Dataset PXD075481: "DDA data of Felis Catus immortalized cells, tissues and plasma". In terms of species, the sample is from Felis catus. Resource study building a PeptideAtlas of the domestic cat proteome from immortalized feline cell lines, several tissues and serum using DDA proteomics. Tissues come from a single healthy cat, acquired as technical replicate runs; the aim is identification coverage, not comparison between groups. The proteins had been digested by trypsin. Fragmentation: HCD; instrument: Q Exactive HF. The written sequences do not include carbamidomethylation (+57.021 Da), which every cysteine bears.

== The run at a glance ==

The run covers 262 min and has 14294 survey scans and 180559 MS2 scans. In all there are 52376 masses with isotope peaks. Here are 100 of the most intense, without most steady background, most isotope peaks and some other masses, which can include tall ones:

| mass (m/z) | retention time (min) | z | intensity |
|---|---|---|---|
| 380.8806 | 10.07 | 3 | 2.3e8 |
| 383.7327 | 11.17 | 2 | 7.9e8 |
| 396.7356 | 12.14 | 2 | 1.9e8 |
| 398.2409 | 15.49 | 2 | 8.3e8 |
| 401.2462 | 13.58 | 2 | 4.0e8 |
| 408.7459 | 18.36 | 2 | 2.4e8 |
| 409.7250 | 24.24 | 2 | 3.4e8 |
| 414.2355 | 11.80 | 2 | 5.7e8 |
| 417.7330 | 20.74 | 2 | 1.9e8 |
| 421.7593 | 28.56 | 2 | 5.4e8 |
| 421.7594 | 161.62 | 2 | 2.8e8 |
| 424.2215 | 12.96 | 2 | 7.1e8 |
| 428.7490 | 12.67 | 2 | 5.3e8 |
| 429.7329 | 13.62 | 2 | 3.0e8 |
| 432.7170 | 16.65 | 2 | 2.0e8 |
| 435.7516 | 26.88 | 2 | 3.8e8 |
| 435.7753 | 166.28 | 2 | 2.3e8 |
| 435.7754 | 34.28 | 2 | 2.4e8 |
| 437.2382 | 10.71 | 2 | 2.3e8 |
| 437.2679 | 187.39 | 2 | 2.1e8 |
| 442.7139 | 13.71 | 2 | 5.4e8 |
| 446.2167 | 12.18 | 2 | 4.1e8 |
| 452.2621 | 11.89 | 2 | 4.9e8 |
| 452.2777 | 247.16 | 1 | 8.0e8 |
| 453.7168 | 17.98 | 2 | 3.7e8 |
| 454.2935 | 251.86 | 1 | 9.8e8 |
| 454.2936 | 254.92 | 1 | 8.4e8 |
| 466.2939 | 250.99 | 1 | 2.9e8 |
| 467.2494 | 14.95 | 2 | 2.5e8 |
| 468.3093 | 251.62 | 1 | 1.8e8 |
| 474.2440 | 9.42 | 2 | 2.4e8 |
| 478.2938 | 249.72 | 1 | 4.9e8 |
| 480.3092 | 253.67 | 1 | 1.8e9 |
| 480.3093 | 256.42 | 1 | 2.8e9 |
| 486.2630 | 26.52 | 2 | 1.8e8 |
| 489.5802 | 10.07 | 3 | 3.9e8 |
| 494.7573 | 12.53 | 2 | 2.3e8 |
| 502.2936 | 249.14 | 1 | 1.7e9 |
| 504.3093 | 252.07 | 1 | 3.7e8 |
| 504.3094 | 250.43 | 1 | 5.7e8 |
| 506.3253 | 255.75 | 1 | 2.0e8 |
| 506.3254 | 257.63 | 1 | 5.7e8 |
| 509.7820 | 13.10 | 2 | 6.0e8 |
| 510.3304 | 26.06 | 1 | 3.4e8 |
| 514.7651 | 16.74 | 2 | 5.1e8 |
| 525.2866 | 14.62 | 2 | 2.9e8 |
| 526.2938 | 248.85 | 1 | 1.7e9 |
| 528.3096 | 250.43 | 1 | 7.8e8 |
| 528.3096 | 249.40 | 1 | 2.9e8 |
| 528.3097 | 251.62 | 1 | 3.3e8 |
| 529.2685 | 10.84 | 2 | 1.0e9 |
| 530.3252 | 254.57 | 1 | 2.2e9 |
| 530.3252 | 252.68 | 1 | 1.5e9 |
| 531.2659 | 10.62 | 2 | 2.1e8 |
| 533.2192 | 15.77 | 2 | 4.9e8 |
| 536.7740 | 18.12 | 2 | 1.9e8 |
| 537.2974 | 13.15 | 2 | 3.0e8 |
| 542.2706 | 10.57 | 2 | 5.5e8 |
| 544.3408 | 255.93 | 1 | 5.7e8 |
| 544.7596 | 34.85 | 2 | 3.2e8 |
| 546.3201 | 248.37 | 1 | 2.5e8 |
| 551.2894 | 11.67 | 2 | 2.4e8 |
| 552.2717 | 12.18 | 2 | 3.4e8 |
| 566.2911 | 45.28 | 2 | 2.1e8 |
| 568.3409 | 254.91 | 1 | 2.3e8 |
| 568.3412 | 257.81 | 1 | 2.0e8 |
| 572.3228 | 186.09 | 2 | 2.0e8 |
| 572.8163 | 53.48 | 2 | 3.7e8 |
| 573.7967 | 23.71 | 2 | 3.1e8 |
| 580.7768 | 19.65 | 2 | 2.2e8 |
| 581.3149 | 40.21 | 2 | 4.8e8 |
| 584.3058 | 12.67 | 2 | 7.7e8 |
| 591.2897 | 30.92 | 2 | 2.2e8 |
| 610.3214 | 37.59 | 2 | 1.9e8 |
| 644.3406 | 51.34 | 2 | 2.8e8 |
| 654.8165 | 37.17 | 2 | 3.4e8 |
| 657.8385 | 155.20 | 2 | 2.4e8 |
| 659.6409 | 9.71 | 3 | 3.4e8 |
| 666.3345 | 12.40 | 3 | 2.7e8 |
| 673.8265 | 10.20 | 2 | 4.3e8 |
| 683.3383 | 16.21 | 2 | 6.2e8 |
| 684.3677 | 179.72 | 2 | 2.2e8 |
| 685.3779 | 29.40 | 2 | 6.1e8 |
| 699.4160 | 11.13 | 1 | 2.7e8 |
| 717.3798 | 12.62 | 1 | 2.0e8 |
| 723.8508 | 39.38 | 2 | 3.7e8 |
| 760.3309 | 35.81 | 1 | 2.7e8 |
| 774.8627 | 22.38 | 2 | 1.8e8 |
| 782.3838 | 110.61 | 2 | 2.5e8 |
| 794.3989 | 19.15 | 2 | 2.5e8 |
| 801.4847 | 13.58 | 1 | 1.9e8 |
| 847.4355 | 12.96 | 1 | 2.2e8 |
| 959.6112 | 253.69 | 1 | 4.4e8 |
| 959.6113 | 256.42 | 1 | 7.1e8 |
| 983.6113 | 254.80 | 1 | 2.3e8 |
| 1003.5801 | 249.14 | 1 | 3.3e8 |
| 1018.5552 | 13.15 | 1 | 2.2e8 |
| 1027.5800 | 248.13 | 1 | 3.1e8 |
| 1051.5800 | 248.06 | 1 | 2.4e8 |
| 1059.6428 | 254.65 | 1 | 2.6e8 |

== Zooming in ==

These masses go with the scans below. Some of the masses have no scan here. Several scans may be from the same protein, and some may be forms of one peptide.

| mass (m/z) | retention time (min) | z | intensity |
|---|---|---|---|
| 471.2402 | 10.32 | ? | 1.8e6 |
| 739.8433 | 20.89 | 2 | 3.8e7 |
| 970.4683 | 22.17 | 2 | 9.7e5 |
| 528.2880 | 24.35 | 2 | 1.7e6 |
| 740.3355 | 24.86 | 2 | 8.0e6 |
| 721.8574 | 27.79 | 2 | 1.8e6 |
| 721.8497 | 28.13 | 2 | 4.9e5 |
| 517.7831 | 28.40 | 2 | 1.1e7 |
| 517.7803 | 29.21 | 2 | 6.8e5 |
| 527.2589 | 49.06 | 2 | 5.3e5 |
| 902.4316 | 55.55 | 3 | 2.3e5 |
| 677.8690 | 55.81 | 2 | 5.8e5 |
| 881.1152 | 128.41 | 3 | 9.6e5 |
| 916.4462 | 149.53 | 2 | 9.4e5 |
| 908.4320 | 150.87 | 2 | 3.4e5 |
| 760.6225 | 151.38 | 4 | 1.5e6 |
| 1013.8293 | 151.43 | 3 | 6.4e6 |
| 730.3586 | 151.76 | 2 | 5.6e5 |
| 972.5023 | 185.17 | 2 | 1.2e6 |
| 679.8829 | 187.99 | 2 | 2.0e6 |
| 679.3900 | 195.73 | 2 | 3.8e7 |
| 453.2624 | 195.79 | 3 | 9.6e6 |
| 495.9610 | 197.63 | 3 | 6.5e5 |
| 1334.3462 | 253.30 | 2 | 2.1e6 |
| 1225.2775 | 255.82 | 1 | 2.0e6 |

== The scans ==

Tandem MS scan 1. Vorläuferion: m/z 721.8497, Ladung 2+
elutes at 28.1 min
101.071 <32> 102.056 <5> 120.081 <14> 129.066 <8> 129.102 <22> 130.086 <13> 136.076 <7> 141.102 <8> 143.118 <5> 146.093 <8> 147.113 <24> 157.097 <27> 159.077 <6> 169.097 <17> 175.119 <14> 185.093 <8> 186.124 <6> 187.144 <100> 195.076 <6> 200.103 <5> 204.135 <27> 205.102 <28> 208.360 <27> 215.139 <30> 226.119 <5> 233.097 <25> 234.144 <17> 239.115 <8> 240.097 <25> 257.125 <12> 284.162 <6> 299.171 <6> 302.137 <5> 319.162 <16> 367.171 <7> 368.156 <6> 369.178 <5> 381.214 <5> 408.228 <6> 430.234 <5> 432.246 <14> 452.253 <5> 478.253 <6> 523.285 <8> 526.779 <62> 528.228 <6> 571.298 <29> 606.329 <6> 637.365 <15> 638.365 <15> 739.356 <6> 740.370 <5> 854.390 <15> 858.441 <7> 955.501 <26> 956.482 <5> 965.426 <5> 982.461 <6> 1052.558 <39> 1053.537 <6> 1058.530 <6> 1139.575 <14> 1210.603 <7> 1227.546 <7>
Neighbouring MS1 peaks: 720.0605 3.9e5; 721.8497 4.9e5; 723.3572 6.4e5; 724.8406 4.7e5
What it could be:
1. TMASPPSSLPQGNR: 95%
Source protein: Cortactin-binding protein 2 (CTTNBP2, A0M8T5)
Fragment ions: {"y10^2+": 526.779, "y10": 1052.558, "imm. Q": 101.071, "y5": 571.298, "a2": 205.102, "y9": 955.501, "b2": 233.097, "y1": 175.119, "y11": 1139.575, "y8": 858.441, "y12": 1210.603, "y9^2+": 478.253, "int(SPPS)": 369.178}
Probable second peptide in the scan: TLSSAQDSEAAFSK [z=2] - y1 147.113, b2 215.139, y2 234.144, y3 381.214, y4 452.253, y5 523.285, y8 854.390, y12 1227.546

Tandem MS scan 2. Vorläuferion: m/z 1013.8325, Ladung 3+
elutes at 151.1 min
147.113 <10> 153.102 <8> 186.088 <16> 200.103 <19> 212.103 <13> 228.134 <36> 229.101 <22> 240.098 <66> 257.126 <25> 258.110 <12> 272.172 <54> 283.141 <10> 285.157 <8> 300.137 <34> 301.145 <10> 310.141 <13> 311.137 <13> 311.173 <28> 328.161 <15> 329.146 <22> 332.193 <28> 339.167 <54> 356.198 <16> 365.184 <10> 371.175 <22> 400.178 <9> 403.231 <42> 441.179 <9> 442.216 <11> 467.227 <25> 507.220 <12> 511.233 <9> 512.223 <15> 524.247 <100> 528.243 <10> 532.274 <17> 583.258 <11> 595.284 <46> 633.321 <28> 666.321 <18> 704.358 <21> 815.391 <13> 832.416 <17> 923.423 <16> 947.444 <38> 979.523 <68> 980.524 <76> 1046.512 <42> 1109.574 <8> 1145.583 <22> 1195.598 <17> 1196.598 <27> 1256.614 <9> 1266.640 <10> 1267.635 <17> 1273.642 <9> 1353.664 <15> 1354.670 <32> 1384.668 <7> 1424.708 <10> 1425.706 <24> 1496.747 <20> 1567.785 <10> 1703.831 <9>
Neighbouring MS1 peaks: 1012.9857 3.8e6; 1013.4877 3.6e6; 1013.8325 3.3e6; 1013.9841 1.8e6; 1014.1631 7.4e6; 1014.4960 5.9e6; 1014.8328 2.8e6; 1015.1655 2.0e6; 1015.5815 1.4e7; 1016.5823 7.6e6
What it could be:
1. [Gln->pyro-Glu]-QQVQGAAQEAVTAAGSSAQQVVDQATEAGQK: 99%
Source protein: Adipogenesis regulatory factor (ADIRF, A0ABI7WPW1)
Fragment ions: {"b5": 524.247, "b2": 240.098, "b3": 339.167, "b6": 595.284, "y10": 1046.512, "y4": 403.231, "y9": 947.444, "int(QV)": 228.134, "a3": 311.173, "y3": 332.193, "y6": 633.321, "b4": 467.227, "int(QQ)": 257.126, "int(AQE)": 329.146, "y11": 1145.583, "y7": 704.358, "int(AQ)": 200.103, "b7": 666.321, "y8": 832.416, "y5": 532.274, "b9": 923.423, "int(QG)": 186.088, "int(AQQ)": 328.161, "a2": 212.103, "y8-NH3": 815.391, "int(AQE-H2O)": 311.137, "b5-NH3": 507.220, "int(QE)": 258.110, "y1": 147.113, "y17": 1703.831, "y12-NH3": 1256.614, "y12": 1273.642, "int(VQG)": 285.157, "y13-NH3": 1384.668}
Probable second peptide in the scan: ETPMAAASASEPPELAAEPR [z=2] - y2 272.172, y9 979.523, y11 1195.598, y12 1266.640, y13 1353.664, y14 1424.708

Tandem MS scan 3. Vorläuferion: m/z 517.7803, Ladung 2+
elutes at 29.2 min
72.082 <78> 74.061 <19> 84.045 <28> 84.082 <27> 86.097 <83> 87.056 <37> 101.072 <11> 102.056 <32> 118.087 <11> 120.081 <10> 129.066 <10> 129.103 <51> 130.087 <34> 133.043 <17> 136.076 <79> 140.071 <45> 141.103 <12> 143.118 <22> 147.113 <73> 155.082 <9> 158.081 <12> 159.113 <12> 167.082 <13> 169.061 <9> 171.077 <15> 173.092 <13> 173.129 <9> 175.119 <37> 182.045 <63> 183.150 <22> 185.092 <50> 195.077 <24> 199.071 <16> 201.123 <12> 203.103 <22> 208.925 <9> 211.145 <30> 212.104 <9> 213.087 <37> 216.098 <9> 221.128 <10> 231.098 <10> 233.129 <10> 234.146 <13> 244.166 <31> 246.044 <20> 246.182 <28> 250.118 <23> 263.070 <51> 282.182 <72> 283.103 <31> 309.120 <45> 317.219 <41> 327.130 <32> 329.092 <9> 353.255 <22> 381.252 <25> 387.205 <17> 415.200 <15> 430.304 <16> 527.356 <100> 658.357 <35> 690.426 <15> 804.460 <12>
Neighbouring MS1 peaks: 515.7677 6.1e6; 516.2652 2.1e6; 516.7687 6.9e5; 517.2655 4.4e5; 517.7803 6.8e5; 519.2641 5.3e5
What it could be:
1. ETNYPLAVK: 99%
Source protein: Triosephosphate isomerase (USP5, A0ABI7XRR2)
Fragment ions: {"y5": 527.356, "imm. L/I": 86.097, "imm. Y": 136.076, "imm. V": 72.082, "y1": 147.113, "int(PLA)": 282.182, "y1-H2O": 129.103, "y3": 317.219, "b2-H2O": 213.087, "imm. N": 87.056, "y1-NH3": 130.087, "a1": 102.056, "b3-H2O": 327.130, "imm. E-H2O": 84.045, "y2": 246.182, "imm. K-NH3": 84.082, "int(PLAV)": 381.252, "a2": 203.103, "imm. T": 74.061, "y4": 430.304, "y6": 690.426, "y7": 804.460, "b2": 231.098}

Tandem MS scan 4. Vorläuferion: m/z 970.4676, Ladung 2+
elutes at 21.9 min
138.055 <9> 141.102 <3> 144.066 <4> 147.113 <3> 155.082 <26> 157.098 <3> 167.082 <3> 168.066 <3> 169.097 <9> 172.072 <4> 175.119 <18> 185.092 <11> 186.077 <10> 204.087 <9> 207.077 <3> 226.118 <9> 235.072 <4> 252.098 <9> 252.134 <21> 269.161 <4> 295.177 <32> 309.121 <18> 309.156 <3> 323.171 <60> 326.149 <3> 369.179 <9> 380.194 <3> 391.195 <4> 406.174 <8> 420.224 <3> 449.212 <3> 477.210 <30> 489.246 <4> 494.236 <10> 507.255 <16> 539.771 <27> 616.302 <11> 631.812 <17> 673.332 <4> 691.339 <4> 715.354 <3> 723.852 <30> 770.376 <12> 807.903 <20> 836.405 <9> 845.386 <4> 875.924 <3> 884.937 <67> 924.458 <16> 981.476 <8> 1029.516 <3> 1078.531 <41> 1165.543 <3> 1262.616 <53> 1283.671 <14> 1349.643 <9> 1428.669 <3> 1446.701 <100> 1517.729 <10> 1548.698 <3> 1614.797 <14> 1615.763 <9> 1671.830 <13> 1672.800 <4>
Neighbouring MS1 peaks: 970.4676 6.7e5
What it could be:
1. GNPGPAPSPSPGPGPGPGASER: 99%
Source protein: Solute carrier family 7 member 10 (SLC7A10, A0ABI7WZ18)
Fragment ions: {"y16": 1446.701, "y20^2+": 884.937, "int(PGPA)": 323.171, "y14": 1262.616, "y12": 1078.531, "y16^2+": 723.852, "b6-NH3": 477.210, "y12^2+": 539.771, "int(PG)": 155.082, "int(PGP)": 252.134, "y18^2+": 807.903, "b4-NH3": 309.121, "y1": 175.119, "y14^2+": 631.812, "int(PGPAPS)": 507.255, "y10": 924.458, "y18": 1614.797, "y19": 1671.830, "y8": 770.376, "y6": 616.302, "int(PS)": 185.092, "y17": 1517.729, "b6": 494.236, "y19^2+": 836.405, "y15": 1349.643, "int(PA)": 169.097, "int(GPA)": 226.118, "b3-NH3": 252.098, "int(PSPS)": 369.179, "b5-NH3": 406.174, "y11": 981.476, "y3": 391.195, "b2": 172.072, "y7": 673.332, "b10-NH3": 845.386, "y13": 1165.543, "int(PGPGA)": 380.194, "int(PA-CO)": 141.102, "int(PGPAP)": 420.224, "int(PS-CO)": 157.098, "y20-H2O^2+": 875.924, "y16-H2O": 1428.669, "int(PS-H2O)": 167.082, "int(PGPG)": 309.156, "b4": 326.149}

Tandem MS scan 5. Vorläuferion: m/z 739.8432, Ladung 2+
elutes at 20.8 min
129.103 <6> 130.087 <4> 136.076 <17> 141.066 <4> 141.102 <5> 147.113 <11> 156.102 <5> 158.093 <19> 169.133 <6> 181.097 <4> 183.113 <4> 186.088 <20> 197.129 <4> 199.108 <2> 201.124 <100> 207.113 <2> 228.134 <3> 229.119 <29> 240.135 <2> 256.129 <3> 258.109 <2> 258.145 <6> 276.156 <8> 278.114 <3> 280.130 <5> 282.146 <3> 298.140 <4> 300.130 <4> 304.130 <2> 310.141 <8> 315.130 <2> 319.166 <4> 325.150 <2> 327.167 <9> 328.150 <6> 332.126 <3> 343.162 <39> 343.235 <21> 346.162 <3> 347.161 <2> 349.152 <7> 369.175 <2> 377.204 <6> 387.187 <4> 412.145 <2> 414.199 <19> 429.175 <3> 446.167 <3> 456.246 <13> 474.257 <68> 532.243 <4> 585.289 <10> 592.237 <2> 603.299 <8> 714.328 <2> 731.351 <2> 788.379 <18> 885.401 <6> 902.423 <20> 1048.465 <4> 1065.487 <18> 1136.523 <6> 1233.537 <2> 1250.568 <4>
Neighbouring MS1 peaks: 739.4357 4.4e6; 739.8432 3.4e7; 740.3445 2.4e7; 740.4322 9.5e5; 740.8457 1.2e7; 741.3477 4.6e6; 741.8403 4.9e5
What it could be:
1. DINAYNGQEPTEK: 99%
Source protein: Peroxiredoxin-6 (PRDX6, A0ABI7WE97)
Fragment ions: {"a2": 201.124, "y4": 474.257, "b3": 343.162, "b2": 229.119, "int(NA)": 186.088, "y8": 902.423, "b4": 414.199, "int(NA-CO)": 158.093, "y7": 788.379, "y9": 1065.487, "imm. Y": 136.076, "y4-H2O": 456.246, "y1": 147.113, "y5-H2O": 585.289, "y2": 276.156, "int(EPT-H2O)": 310.141, "y5": 603.299, "int(NAY)": 349.152, "y2-H2O": 258.145, "y10": 1136.523, "y8-NH3": 885.401, "y3": 377.204, "y1-H2O": 129.103, "int(EPT)": 328.150, "y11": 1250.568, "y1-NH3": 130.087, "int(NGQ)": 300.130, "y9-NH3": 1048.465, "int(PT-H2O)": 181.097, "int(IN)": 228.134, "int(NGQE)": 429.175, "int(YN)": 278.114, "int(PT)": 199.108, "b3-H2O": 325.150, "y11-NH3": 1233.537, "int(GQE)": 315.130, "y6-NH3": 714.328, "int(QE)": 258.109}

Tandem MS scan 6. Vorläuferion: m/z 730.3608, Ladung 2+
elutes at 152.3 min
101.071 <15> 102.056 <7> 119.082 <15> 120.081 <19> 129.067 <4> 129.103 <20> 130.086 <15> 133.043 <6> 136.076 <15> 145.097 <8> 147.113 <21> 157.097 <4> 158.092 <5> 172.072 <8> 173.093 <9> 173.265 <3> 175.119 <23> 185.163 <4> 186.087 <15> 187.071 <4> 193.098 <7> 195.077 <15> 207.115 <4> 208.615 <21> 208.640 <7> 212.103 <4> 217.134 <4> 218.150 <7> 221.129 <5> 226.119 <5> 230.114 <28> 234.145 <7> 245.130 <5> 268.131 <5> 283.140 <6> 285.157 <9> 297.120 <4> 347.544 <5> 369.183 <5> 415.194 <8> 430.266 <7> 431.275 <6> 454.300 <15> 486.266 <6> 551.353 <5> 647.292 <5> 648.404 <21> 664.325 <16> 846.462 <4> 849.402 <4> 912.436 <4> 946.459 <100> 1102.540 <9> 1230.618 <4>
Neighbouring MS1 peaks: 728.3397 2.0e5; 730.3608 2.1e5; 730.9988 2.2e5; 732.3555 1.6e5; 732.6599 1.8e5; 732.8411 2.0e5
What it could be:
1. TQQGVPGQPMNFR: 99%
Source protein: protein-tyrosine-phosphatase (PTPRS, A0ABI7YYT5)
Fragment ions: {"y8": 946.459, "b2": 230.114, "y1": 175.119, "imm. F": 120.081, "y5": 664.325, "imm. Q": 101.071, "int(QGV)": 285.157, "y10": 1102.540, "b4": 415.194, "int(PGQ)": 283.140, "y1-NH3": 158.092, "y5-NH3": 647.292, "y11": 1230.618, "y7": 849.402, "b2-H2O": 212.103}

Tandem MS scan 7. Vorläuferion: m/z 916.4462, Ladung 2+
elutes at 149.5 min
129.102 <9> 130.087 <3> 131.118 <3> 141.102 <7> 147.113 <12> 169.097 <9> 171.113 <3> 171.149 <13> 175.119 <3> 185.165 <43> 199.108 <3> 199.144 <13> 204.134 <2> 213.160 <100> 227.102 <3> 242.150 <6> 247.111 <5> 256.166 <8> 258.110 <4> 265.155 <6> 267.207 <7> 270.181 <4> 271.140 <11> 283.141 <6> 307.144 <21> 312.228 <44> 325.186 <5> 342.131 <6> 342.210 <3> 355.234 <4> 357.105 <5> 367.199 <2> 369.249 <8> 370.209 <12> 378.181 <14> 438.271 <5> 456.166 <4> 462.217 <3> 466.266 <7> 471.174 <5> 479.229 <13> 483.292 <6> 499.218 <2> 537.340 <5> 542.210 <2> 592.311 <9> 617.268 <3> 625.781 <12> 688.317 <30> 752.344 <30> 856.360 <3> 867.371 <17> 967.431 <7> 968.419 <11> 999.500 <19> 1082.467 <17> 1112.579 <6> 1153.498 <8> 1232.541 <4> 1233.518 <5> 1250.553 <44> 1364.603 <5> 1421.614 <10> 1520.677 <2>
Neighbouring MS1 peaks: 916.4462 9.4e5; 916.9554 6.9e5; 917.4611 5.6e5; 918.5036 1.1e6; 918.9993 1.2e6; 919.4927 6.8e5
What it could be:
1. DGDSVM[Oxidation]VLPTIPEDEAK: 90%
Source protein: Peroxiredoxin-6 (PRDX6, A0ABI7WE97)
Fragment ions: {"y6": 688.317, "y9": 999.500, "y1": 147.113, "y1-H2O": 129.102, "y10": 1112.579, "b4-H2O": 357.105, "b5-H2O": 456.166, "y1-NH3": 130.087, "y4": 462.217}

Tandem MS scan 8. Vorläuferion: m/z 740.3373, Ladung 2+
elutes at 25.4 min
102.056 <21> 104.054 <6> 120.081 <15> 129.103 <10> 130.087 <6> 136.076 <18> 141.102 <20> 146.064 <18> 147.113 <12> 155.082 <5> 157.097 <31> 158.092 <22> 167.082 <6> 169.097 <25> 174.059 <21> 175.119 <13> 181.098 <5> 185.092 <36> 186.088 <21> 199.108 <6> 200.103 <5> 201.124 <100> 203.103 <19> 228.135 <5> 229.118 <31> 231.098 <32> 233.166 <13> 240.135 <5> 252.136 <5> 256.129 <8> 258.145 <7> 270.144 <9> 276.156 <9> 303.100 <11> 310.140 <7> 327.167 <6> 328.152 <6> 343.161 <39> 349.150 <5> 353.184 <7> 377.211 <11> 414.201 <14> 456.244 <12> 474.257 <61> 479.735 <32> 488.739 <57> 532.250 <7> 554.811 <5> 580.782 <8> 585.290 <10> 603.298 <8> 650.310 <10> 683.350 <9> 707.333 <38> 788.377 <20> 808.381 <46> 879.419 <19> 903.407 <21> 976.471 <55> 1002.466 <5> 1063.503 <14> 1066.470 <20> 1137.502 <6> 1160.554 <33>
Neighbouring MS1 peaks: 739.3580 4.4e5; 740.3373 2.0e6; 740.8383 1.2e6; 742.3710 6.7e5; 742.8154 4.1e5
Relative to scan 5, this peptide measures about 0.99 Da heavier. The peaks in common include that scan's b2, b3, b4, y1, y2, y4, y5 and y7. Shifted by that mass: that scan's y8 to 903.407, y9 to 1066.470, y10 to 1137.502.
What it could be:
1. DINAYN[Deamidated]GQEPTEK: 99%
Source protein: Peroxiredoxin-6 (PRDX6, A0ABI7WE97)
Fragment ions: {"a2": 201.124, "y4": 474.257, "b3": 343.161, "b2": 229.118, "imm. E": 102.056, "y8": 903.407, "y7": 788.377, "y9": 1066.470, "imm. Y": 136.076, "b4": 414.201, "y1": 147.113, "y4-H2O": 456.244, "y5-H2O": 585.290, "y1-H2O": 129.103, "y2": 276.156, "y5": 603.298, "y2-H2O": 258.145, "int(EPT-H2O)": 310.140, "int(EPT)": 328.152, "y1-NH3": 130.087, "y10": 1137.502, "int(NAY)": 349.150}

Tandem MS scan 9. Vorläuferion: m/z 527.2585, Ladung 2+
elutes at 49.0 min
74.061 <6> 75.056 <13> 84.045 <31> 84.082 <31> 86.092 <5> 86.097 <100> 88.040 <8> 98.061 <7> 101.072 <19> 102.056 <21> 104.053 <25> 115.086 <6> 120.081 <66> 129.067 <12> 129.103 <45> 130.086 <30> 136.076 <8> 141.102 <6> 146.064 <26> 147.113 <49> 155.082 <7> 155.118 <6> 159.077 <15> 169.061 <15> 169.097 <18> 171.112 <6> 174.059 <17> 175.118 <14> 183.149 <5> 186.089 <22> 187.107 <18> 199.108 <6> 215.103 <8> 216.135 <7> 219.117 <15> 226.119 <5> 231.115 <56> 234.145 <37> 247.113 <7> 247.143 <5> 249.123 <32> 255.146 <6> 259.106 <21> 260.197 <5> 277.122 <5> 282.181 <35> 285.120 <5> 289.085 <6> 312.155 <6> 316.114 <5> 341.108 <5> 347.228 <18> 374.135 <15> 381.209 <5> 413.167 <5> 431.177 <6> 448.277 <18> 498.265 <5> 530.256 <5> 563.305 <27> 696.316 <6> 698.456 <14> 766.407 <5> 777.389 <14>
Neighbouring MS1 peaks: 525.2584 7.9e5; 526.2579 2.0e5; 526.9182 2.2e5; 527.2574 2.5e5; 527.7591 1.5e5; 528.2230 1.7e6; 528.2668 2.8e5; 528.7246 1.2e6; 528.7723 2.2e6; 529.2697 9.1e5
What it could be:
1. EFDVDTLSK: 99%
Source protein: Cortactin-binding protein 2 (CTTNBP2, A0M8T5)
Fragment ions: {"imm. L/I": 86.097, "imm. F": 120.081, "y1": 147.113, "y1-H2O": 129.103, "y2": 234.145, "a2": 249.123, "imm. K-NH3": 84.082, "imm. E-H2O": 84.045, "y1-NH3": 130.086, "y5": 563.305, "a1": 102.056, "b2-H2O": 259.106, "int(DV-CO)": 187.107, "y3": 347.228, "y4": 448.277, "b3-H2O": 374.135, "y7": 777.389, "int(DV)": 215.103, "imm. D": 88.040, "y2-H2O": 216.135, "int(DVDT)": 431.177, "imm. T": 74.061, "b2": 277.122}

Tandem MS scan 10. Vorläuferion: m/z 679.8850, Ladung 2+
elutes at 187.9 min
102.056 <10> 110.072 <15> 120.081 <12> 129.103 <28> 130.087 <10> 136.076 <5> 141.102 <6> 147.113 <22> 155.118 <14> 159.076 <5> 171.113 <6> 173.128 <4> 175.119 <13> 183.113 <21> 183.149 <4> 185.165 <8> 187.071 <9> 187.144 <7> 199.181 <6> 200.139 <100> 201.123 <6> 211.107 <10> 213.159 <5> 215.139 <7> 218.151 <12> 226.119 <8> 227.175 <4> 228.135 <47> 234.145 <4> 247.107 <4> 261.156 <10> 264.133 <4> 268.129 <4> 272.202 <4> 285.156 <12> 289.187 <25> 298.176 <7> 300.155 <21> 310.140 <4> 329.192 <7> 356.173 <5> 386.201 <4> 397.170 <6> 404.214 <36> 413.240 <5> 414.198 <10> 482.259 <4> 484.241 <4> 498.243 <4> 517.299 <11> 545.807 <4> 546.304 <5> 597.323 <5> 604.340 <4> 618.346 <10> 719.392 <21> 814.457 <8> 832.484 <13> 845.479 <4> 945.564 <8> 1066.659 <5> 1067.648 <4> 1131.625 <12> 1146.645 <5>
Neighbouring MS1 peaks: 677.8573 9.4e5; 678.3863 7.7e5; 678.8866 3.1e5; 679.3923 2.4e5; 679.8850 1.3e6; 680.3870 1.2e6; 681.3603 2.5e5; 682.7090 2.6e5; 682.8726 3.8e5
What it could be:
1. NLGELITTLN[Deamidated]AAK: 99%
Source protein: Triosephosphate isomerase (USP5, A0ABI7XRR2)
Fragment ions: {"a2": 200.139, "b2": 228.135, "y4": 404.214, "y1-H2O": 129.103, "y3": 289.187, "y1": 147.113, "y7": 719.392, "int(LGE)": 300.155, "y8": 832.484, "y11": 1131.625, "y2": 218.151, "b3": 285.156, "y5": 517.299, "y6": 618.346, "b4": 414.198, "y1-NH3": 130.087, "imm. E": 102.056, "b2-NH3": 211.107, "int(GE)": 187.071, "y9": 945.564, "int(IT-CO)": 187.144, "int(IT)": 215.139, "b4-NH3": 397.170, "y2-NH3": 201.123, "int(LG)": 171.113, "int(LI-CO)": 199.181, "int(LGEL)": 413.240, "int(GE-CO)": 159.076, "y4-H2O": 386.201, "b3-NH3": 268.129, "int(LI)": 227.175}

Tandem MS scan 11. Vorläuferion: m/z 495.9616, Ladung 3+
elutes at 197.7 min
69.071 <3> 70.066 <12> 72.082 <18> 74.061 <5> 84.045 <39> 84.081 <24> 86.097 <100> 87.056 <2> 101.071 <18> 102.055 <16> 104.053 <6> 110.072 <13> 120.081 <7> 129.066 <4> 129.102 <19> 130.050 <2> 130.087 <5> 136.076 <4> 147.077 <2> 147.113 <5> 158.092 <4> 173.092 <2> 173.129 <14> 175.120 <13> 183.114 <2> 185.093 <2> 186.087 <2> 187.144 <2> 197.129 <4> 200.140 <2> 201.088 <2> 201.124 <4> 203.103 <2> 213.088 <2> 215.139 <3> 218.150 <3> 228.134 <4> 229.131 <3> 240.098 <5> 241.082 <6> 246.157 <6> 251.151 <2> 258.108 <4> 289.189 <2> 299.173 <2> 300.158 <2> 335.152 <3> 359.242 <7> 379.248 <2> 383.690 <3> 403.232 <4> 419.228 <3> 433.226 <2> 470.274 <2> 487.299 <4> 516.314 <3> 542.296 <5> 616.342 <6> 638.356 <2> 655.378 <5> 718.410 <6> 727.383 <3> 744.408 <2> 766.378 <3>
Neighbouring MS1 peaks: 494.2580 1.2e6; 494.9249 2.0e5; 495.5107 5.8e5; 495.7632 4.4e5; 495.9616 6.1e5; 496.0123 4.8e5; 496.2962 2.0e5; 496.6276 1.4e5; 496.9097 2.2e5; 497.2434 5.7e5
Relative to scan 10, this peptide measures about 127.11 Da heavier. Recurring here: that scan's y1, y2 and y3.
What it could be:
1. KNLGELITTLNAAK: 99%
Source protein: Triosephosphate isomerase (USP5, A0ABI7XRR2)
Fragment ions: {"imm. L/I": 86.097, "imm. E-H2O": 84.045, "imm. K-NH3": 84.081, "y1-H2O": 129.102, "imm. E": 102.055, "y7": 718.410, "y1": 147.113, "b5": 542.296, "y1^2+": 74.061, "b6": 655.378, "y1-NH3": 130.087, "y2-NH3": 201.124, "y4": 403.232, "y5": 516.314, "y2": 218.150, "y3": 289.189, "imm. N": 87.056, "b6-NH3": 638.356, "int(LGE)": 300.158, "y2-H2O": 200.140, "int(LNA)": 299.173}

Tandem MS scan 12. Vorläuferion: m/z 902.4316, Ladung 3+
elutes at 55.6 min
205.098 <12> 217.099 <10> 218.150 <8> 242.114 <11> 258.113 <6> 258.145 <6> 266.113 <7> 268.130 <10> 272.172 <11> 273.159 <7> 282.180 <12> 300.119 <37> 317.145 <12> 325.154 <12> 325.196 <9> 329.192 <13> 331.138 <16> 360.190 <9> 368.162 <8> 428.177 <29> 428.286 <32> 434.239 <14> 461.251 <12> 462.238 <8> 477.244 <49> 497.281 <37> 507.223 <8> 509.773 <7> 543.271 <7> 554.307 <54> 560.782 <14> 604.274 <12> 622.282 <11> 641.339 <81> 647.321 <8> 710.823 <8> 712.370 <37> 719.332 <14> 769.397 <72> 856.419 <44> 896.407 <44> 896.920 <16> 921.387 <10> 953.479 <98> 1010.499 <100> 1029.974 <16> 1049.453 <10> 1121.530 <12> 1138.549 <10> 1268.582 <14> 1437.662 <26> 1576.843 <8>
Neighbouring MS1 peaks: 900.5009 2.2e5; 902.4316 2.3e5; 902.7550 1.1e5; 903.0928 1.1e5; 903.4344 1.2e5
What it could be: no reliable match

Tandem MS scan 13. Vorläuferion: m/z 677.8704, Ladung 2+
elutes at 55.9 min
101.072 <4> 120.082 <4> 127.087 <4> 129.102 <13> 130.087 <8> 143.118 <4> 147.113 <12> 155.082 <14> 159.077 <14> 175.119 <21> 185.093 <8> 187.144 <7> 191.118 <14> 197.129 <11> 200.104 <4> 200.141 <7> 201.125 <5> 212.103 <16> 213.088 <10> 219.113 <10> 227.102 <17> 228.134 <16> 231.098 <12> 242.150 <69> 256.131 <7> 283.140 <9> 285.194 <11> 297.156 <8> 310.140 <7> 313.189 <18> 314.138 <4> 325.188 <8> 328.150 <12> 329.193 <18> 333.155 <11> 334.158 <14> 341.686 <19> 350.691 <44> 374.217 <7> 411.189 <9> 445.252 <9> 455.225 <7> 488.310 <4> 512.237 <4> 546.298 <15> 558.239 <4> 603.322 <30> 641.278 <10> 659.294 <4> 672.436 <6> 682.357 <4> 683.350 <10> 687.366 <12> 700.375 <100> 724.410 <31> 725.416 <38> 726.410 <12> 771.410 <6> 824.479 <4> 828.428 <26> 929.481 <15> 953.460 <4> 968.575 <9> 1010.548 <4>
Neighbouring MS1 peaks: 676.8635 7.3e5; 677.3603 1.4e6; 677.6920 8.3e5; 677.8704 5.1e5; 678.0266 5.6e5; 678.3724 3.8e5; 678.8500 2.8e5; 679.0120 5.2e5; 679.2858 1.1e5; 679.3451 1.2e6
What it could be:
1. ASNNPAQAIEIVK: 90%
Source protein: Small ribosomal subunit protein mS39 (PTCD3, A0ABI7VZY3)
Fragment ions: {"b2": 159.077, "y1-H2O": 129.102, "y1": 147.113, "y9": 968.575, "y1-NH3": 130.087, "y6": 672.436, "imm. Q": 101.072, "y4": 488.310}

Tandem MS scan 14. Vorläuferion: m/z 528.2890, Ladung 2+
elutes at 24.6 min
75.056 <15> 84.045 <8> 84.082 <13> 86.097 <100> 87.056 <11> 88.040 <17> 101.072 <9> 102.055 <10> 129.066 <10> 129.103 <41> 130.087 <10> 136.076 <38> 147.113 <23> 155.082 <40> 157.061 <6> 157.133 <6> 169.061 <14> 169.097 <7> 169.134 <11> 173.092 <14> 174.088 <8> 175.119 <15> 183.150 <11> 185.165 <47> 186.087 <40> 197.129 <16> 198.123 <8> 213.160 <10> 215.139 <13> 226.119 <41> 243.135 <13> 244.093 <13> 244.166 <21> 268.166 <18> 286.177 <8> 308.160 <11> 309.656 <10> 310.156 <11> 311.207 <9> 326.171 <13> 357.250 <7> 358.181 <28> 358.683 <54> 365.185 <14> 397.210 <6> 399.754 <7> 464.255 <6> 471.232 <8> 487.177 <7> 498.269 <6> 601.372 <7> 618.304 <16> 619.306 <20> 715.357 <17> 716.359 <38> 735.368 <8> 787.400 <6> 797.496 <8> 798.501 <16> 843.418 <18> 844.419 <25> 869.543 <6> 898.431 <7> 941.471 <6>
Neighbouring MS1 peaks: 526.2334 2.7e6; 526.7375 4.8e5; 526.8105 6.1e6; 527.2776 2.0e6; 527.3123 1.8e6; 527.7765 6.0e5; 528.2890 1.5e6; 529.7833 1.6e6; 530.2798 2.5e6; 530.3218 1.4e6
What it could be:
1. VINEENLPK: 75%
Source protein: Cortactin-binding protein 2 (CTTNBP2, A0M8T5), if the peptide is right
Fragment ions: {"imm. L/I": 86.097, "a2": 185.165, "y1-H2O": 129.103, "y1": 147.113, "y2": 244.166, "y7": 843.418, "imm. K-NH3": 84.082, "imm. N": 87.056, "imm. E": 102.055, "y1-NH3": 130.087, "b2": 213.160, "imm. E-H2O": 84.045, "int(NEEN)": 487.177, "y3": 357.250}

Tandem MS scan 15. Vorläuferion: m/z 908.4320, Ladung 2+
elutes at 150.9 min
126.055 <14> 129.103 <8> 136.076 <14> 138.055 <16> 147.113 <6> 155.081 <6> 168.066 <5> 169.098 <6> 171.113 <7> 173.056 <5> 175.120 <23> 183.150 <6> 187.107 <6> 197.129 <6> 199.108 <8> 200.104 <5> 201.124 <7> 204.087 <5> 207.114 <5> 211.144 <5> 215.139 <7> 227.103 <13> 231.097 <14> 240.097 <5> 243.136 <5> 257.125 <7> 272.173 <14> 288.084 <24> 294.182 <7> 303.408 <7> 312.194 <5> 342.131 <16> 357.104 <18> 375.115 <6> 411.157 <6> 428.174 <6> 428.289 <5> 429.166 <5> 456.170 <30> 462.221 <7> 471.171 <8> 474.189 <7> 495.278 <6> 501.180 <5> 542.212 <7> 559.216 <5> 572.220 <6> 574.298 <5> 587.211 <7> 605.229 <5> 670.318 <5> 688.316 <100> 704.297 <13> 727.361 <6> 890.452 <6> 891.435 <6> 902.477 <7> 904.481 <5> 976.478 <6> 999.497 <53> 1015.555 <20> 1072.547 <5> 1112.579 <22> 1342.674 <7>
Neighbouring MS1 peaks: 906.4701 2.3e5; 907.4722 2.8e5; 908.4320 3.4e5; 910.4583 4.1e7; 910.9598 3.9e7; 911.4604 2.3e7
Relative to scan 7, this peptide measures about 16.03 Da lighter. Recurring here: that scan's y1, y4, y6, y9 and y10.
What it could be:
1. DGDSVMVLPTIPEDEAK: 99%
Source protein: Peroxiredoxin-6 (PRDX6, A0ABI7WE97)
Fragment ions: {"y6": 688.316, "y9": 999.497, "b5-H2O": 456.170, "b3": 288.084, "y10": 1112.579, "b4-H2O": 357.104, "int(PED)": 342.131, "int(PE)": 227.103, "b7": 704.297, "int(PEDE)": 471.171, "int(PT)": 199.108, "y1-H2O": 129.103, "int(TI)": 215.139, "int(LPT-H2O)": 294.182, "int(PEDEA)": 542.212, "y4": 462.221, "int(PT-CO)": 171.113, "y2-NH3": 201.124, "b5": 474.189, "y12": 1342.674, "b6-H2O": 587.211, "int(TI-H2O)": 197.129, "b4": 375.115, "y1": 147.113, "int(SV)": 187.107, "int(SV-H2O)": 169.098, "int(LP-CO)": 183.150, "b6": 605.229, "b2": 173.056, "int(LP)": 211.144, "int(LPT)": 312.194}

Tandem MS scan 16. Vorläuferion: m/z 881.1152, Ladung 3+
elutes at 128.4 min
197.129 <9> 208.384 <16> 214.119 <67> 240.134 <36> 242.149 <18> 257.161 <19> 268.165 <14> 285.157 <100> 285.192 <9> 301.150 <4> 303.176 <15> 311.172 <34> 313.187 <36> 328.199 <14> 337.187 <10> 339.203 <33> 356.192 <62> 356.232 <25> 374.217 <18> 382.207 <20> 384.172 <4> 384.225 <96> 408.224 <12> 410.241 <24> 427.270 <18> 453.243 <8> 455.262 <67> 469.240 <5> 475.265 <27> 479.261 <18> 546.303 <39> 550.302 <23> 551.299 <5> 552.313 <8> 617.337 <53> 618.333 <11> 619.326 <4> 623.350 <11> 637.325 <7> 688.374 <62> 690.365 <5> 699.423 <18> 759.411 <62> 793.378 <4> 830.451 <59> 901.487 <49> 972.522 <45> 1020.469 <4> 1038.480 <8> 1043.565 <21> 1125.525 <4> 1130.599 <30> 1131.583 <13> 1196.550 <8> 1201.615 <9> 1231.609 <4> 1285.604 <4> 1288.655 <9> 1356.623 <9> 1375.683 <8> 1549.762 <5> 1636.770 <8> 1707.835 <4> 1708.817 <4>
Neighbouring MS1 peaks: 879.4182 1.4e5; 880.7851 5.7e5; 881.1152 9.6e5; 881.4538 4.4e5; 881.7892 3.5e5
What it could be: not identified

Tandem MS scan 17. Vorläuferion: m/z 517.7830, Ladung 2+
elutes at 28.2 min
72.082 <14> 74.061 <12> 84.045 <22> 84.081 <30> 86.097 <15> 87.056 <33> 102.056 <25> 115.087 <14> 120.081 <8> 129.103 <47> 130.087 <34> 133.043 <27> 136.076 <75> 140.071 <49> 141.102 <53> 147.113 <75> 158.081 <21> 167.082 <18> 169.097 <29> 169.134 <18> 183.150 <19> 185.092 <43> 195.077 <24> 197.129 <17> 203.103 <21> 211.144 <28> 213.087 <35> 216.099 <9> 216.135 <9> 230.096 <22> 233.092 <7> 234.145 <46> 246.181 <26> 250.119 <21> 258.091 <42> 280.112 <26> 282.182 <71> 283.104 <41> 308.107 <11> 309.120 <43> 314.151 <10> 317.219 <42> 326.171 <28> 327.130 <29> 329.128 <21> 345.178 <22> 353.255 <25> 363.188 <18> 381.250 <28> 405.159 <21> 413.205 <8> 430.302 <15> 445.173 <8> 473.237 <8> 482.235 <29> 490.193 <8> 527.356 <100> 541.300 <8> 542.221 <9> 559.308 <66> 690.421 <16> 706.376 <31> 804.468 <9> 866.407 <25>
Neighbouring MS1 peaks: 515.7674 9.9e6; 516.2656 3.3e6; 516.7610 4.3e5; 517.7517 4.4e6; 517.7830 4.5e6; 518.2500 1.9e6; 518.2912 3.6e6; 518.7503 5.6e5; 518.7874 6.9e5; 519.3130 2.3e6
The same precursor as scan 3. Recurring here: scan 3's y1, y2, y3, y4, y5, y6 and y7.
What it could be:
1. ETNYPLAVK: 99%
Source protein: Triosephosphate isomerase (USP5, A0ABI7XRR2)
Fragment ions: {"y5": 527.356, "imm. Y": 136.076, "y1": 147.113, "int(PLA)": 282.182, "y1-H2O": 129.103, "y3": 317.219, "b2-H2O": 213.087, "y1-NH3": 130.087, "imm. N": 87.056, "imm. K-NH3": 84.081, "b3-H2O": 327.130, "int(PLAV)": 381.250, "y2": 246.181, "a1": 102.056, "imm. E-H2O": 84.045, "a2": 203.103, "y6": 690.421, "imm. L/I": 86.097, "y4": 430.302, "imm. V": 72.082, "imm. T": 74.061, "y7": 804.468, "b4-H2O": 490.193}

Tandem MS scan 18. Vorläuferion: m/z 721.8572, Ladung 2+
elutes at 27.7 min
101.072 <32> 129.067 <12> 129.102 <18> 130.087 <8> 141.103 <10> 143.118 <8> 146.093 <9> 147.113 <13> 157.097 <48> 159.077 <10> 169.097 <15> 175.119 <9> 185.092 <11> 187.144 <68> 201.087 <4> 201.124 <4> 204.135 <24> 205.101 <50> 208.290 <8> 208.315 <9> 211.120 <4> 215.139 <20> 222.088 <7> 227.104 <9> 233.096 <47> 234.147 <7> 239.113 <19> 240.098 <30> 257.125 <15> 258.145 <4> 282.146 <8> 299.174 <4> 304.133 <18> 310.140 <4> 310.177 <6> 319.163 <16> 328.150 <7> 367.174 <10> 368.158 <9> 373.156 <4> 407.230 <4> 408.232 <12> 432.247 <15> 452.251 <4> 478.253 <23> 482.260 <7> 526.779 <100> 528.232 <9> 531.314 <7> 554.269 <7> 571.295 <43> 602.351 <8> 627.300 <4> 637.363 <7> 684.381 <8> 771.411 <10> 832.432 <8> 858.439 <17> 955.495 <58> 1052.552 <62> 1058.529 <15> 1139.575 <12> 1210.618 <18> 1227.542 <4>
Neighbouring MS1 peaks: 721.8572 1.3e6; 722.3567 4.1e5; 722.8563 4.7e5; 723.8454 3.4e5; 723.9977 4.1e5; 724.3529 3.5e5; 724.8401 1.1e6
The same precursor as scan 1 and at about the same time. Recurring here: that scan's y5, y8, y9, y9^2+, y10, y10^2+, y11 and y12.
What it could be:
1. TMASPPSSLPQGNR: 99%
Source protein: Cortactin-binding protein 2 (CTTNBP2, A0M8T5)
Fragment ions: {"y10^2+": 526.779, "y10": 1052.552, "y9": 955.495, "a2": 205.101, "int(SP-CO)": 157.097, "b2": 233.096, "y5": 571.295, "imm. Q": 101.072, "y9^2+": 478.253, "b3": 304.133, "y12": 1210.618, "y8": 858.439, "y11": 1139.575, "int(SP)": 185.092, "int(AS)": 159.077, "y7": 771.411, "y1": 175.119, "y6": 684.381, "int(SPP)": 282.146, "int(PPSSL)": 482.260, "y5-NH3": 554.269, "int(SL)": 201.124, "b4-H2O": 373.156}

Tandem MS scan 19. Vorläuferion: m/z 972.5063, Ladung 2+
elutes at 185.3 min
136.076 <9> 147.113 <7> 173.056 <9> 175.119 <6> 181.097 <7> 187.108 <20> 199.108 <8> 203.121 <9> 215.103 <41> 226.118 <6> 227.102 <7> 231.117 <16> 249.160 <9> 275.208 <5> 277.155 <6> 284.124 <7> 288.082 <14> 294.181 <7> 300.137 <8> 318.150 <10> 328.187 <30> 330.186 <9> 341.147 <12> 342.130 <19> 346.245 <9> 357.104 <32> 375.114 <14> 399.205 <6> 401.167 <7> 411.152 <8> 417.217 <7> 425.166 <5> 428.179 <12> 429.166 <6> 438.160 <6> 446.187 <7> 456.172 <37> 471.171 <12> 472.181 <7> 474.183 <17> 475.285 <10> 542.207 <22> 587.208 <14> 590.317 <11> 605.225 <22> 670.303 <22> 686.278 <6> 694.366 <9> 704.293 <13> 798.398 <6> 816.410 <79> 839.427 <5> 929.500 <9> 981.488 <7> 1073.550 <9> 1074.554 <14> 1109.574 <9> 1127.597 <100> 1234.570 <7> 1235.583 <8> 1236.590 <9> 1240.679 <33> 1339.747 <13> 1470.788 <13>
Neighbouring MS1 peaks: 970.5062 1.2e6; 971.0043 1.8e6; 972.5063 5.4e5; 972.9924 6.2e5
Against scan 15, the neutral mass is about 128.15 Da heavier. Shared peaks include that scan's b2, b3, b4, b5, b6, b7 and y1.
What it could be:
1. DGDSVMVLPTIPEDEAKK: 90%
Source protein: Peroxiredoxin-6 (PRDX6, A0ABI7WE97)
Fragment ions: {"y10": 1127.597, "y7": 816.410, "b5-H2O": 456.172, "y11": 1240.679, "b4-H2O": 357.104, "b6": 605.225, "int(PEDEA)": 542.207, "int(PEDEAK)": 670.303, "int(SV)": 187.108, "int(PED)": 342.130, "b5": 474.183, "int(VM)": 231.117, "b6-H2O": 587.208, "b3": 288.082, "b4": 375.114, "y12": 1339.747, "y13": 1470.788, "b7": 704.293, "int(PEDE)": 471.171, "y5": 590.317, "y4": 475.285, "int(SVM)": 318.150, "int(VMV)": 330.186, "y3": 346.245, "y8": 929.500, "int(VM-CO)": 203.121, "b2": 173.056, "int(SVM-H2O)": 300.137, "int(PT)": 199.108, "int(SVMV)": 417.217, "y1": 147.113, "a5": 446.187, "int(PT-H2O)": 181.097, "int(PE)": 227.102, "b7-H2O": 686.278, "y7-H2O": 798.398, "y2": 275.208}

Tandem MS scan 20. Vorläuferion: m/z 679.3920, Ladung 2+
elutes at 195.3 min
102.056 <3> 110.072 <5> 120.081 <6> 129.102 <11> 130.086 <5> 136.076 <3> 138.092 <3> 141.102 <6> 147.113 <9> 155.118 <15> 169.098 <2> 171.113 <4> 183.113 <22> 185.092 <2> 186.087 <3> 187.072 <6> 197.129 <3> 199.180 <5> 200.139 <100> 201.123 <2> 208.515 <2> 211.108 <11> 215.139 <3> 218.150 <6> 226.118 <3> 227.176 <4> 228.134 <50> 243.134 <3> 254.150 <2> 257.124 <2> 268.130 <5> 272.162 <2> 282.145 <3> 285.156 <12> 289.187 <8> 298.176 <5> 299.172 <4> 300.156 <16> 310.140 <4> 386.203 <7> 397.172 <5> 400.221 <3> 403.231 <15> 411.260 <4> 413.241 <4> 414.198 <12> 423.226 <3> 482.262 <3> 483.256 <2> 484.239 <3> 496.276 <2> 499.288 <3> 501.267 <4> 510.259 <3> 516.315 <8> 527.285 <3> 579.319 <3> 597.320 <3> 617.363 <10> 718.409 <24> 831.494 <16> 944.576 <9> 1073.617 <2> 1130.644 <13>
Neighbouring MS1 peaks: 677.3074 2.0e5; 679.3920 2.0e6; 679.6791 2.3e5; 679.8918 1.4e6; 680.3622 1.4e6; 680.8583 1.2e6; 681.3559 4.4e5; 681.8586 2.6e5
Relative to scan 10, this peptide measures about 0.99 Da lighter. The peaks in common include that scan's b2, b3, b4, y1, y2 and y3. Shifted by that mass: that scan's y4 to 403.231, y5 to 516.315, y6 to 617.363, y7 to 718.409, y8 to 831.494.
What it could be:
1. NLGELITTLNAAK: 99%
Source protein: Triosephosphate isomerase (USP5, A0ABI7XRR2)
Fragment ions: {"a2": 200.139, "b2": 228.134, "y7": 718.409, "int(LGE)": 300.156, "y8": 831.494, "y4": 403.231, "y11": 1130.644, "b3": 285.156, "b4": 414.198, "y1-H2O": 129.102, "b2-NH3": 211.108, "y6": 617.363, "y1": 147.113, "y9": 944.576, "y5": 516.315, "y3": 289.187, "y4-NH3": 386.203, "int(GE)": 187.072, "y2": 218.150, "int(LI-CO)": 199.180, "b4-NH3": 397.172, "b3-NH3": 268.130, "y1-NH3": 130.086, "int(LGEL)": 413.241, "int(LI)": 227.176, "int(LG)": 171.113, "int(LNA)": 299.172, "int(IT)": 215.139, "imm. E": 102.056, "b5-NH3": 510.259, "y5-NH3": 499.288, "b5": 527.285, "int(LGE-H2O)": 282.145, "int(NA)": 186.087, "int(EL)": 243.134, "int(TLNA)": 400.221, "int(IT-H2O)": 197.129, "y10": 1073.617, "y2-NH3": 201.123, "int(NAA)": 257.124, "y3-NH3": 272.162}

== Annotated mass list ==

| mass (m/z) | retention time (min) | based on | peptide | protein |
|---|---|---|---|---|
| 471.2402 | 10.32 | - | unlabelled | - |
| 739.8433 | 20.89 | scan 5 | DINAYNGQEPTEK | PRDX6 |
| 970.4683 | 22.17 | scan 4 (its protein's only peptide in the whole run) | GNPGPAPSPSPGPGPGPGASER | SLC7A10 (rests on one peptide) |
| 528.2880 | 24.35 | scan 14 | VINEENLPK (uncertain) | CTTNBP2, if the peptide is right |
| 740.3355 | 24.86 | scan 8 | DINAYN[Deamidated]GQEPTEK | PRDX6 |
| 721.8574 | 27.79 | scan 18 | TMASPPSSLPQGNR | CTTNBP2 |
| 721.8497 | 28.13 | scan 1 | TMASPPSSLPQGNR | CTTNBP2 |
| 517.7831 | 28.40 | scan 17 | ETNYPLAVK | USP5 |
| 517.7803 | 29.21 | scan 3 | ETNYPLAVK | USP5 |
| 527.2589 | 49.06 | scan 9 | EFDVDTLSK | CTTNBP2 |
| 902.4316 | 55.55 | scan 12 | unlabelled | - |
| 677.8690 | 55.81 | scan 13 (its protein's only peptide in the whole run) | ASNNPAQAIEIVK | PTCD3 (rests on one peptide) |
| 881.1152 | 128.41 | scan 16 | unlabelled | - |
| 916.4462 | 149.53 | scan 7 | DGDSVM[Oxidation]VLPTIPEDEAK | PRDX6 |
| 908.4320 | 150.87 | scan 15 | DGDSVMVLPTIPEDEAK | PRDX6 |
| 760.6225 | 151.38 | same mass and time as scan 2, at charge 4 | [Gln->pyro-Glu]-QQVQGAAQEAVTAAGSSAQQVVDQATEAGQK | ADIRF |
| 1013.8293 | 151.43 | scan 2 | [Gln->pyro-Glu]-QQVQGAAQEAVTAAGSSAQQVVDQATEAGQK | ADIRF |
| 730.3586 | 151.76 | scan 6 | TQQGVPGQPMNFR | PTPRS |
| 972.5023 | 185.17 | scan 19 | DGDSVMVLPTIPEDEAKK | PRDX6 |
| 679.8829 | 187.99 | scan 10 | NLGELITTLN[Deamidated]AAK | USP5 |
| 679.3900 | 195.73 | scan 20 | NLGELITTLNAAK | USP5 |
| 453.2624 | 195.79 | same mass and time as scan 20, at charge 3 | NLGELITTLNAAK | USP5 |
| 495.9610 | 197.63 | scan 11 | KNLGELITTLNAAK | USP5 |
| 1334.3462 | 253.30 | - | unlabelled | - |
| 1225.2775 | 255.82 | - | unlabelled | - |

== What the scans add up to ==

- Scans 1, 9 and 18: 2 peptides of Cortactin-binding protein 2 (CTTNBP2, A0M8T5). These scans cover residues 30-38 and 580-593 of its 1658 residues. Scan 14 may belong here too.
- Scans 3, 10, 11, 17 and 20: 3 peptides of Triosephosphate isomerase (USP5, A0ABI7XRR2). These scans cover residues 272-280 and 861-874 of its 1090 residues.
- Scans 5, 7, 8, 15 and 19: 3 peptides of Peroxiredoxin-6 (PRDX6, A0ABI7WE97). These scans cover residues 107-119 and 205-222 of its 246 residues.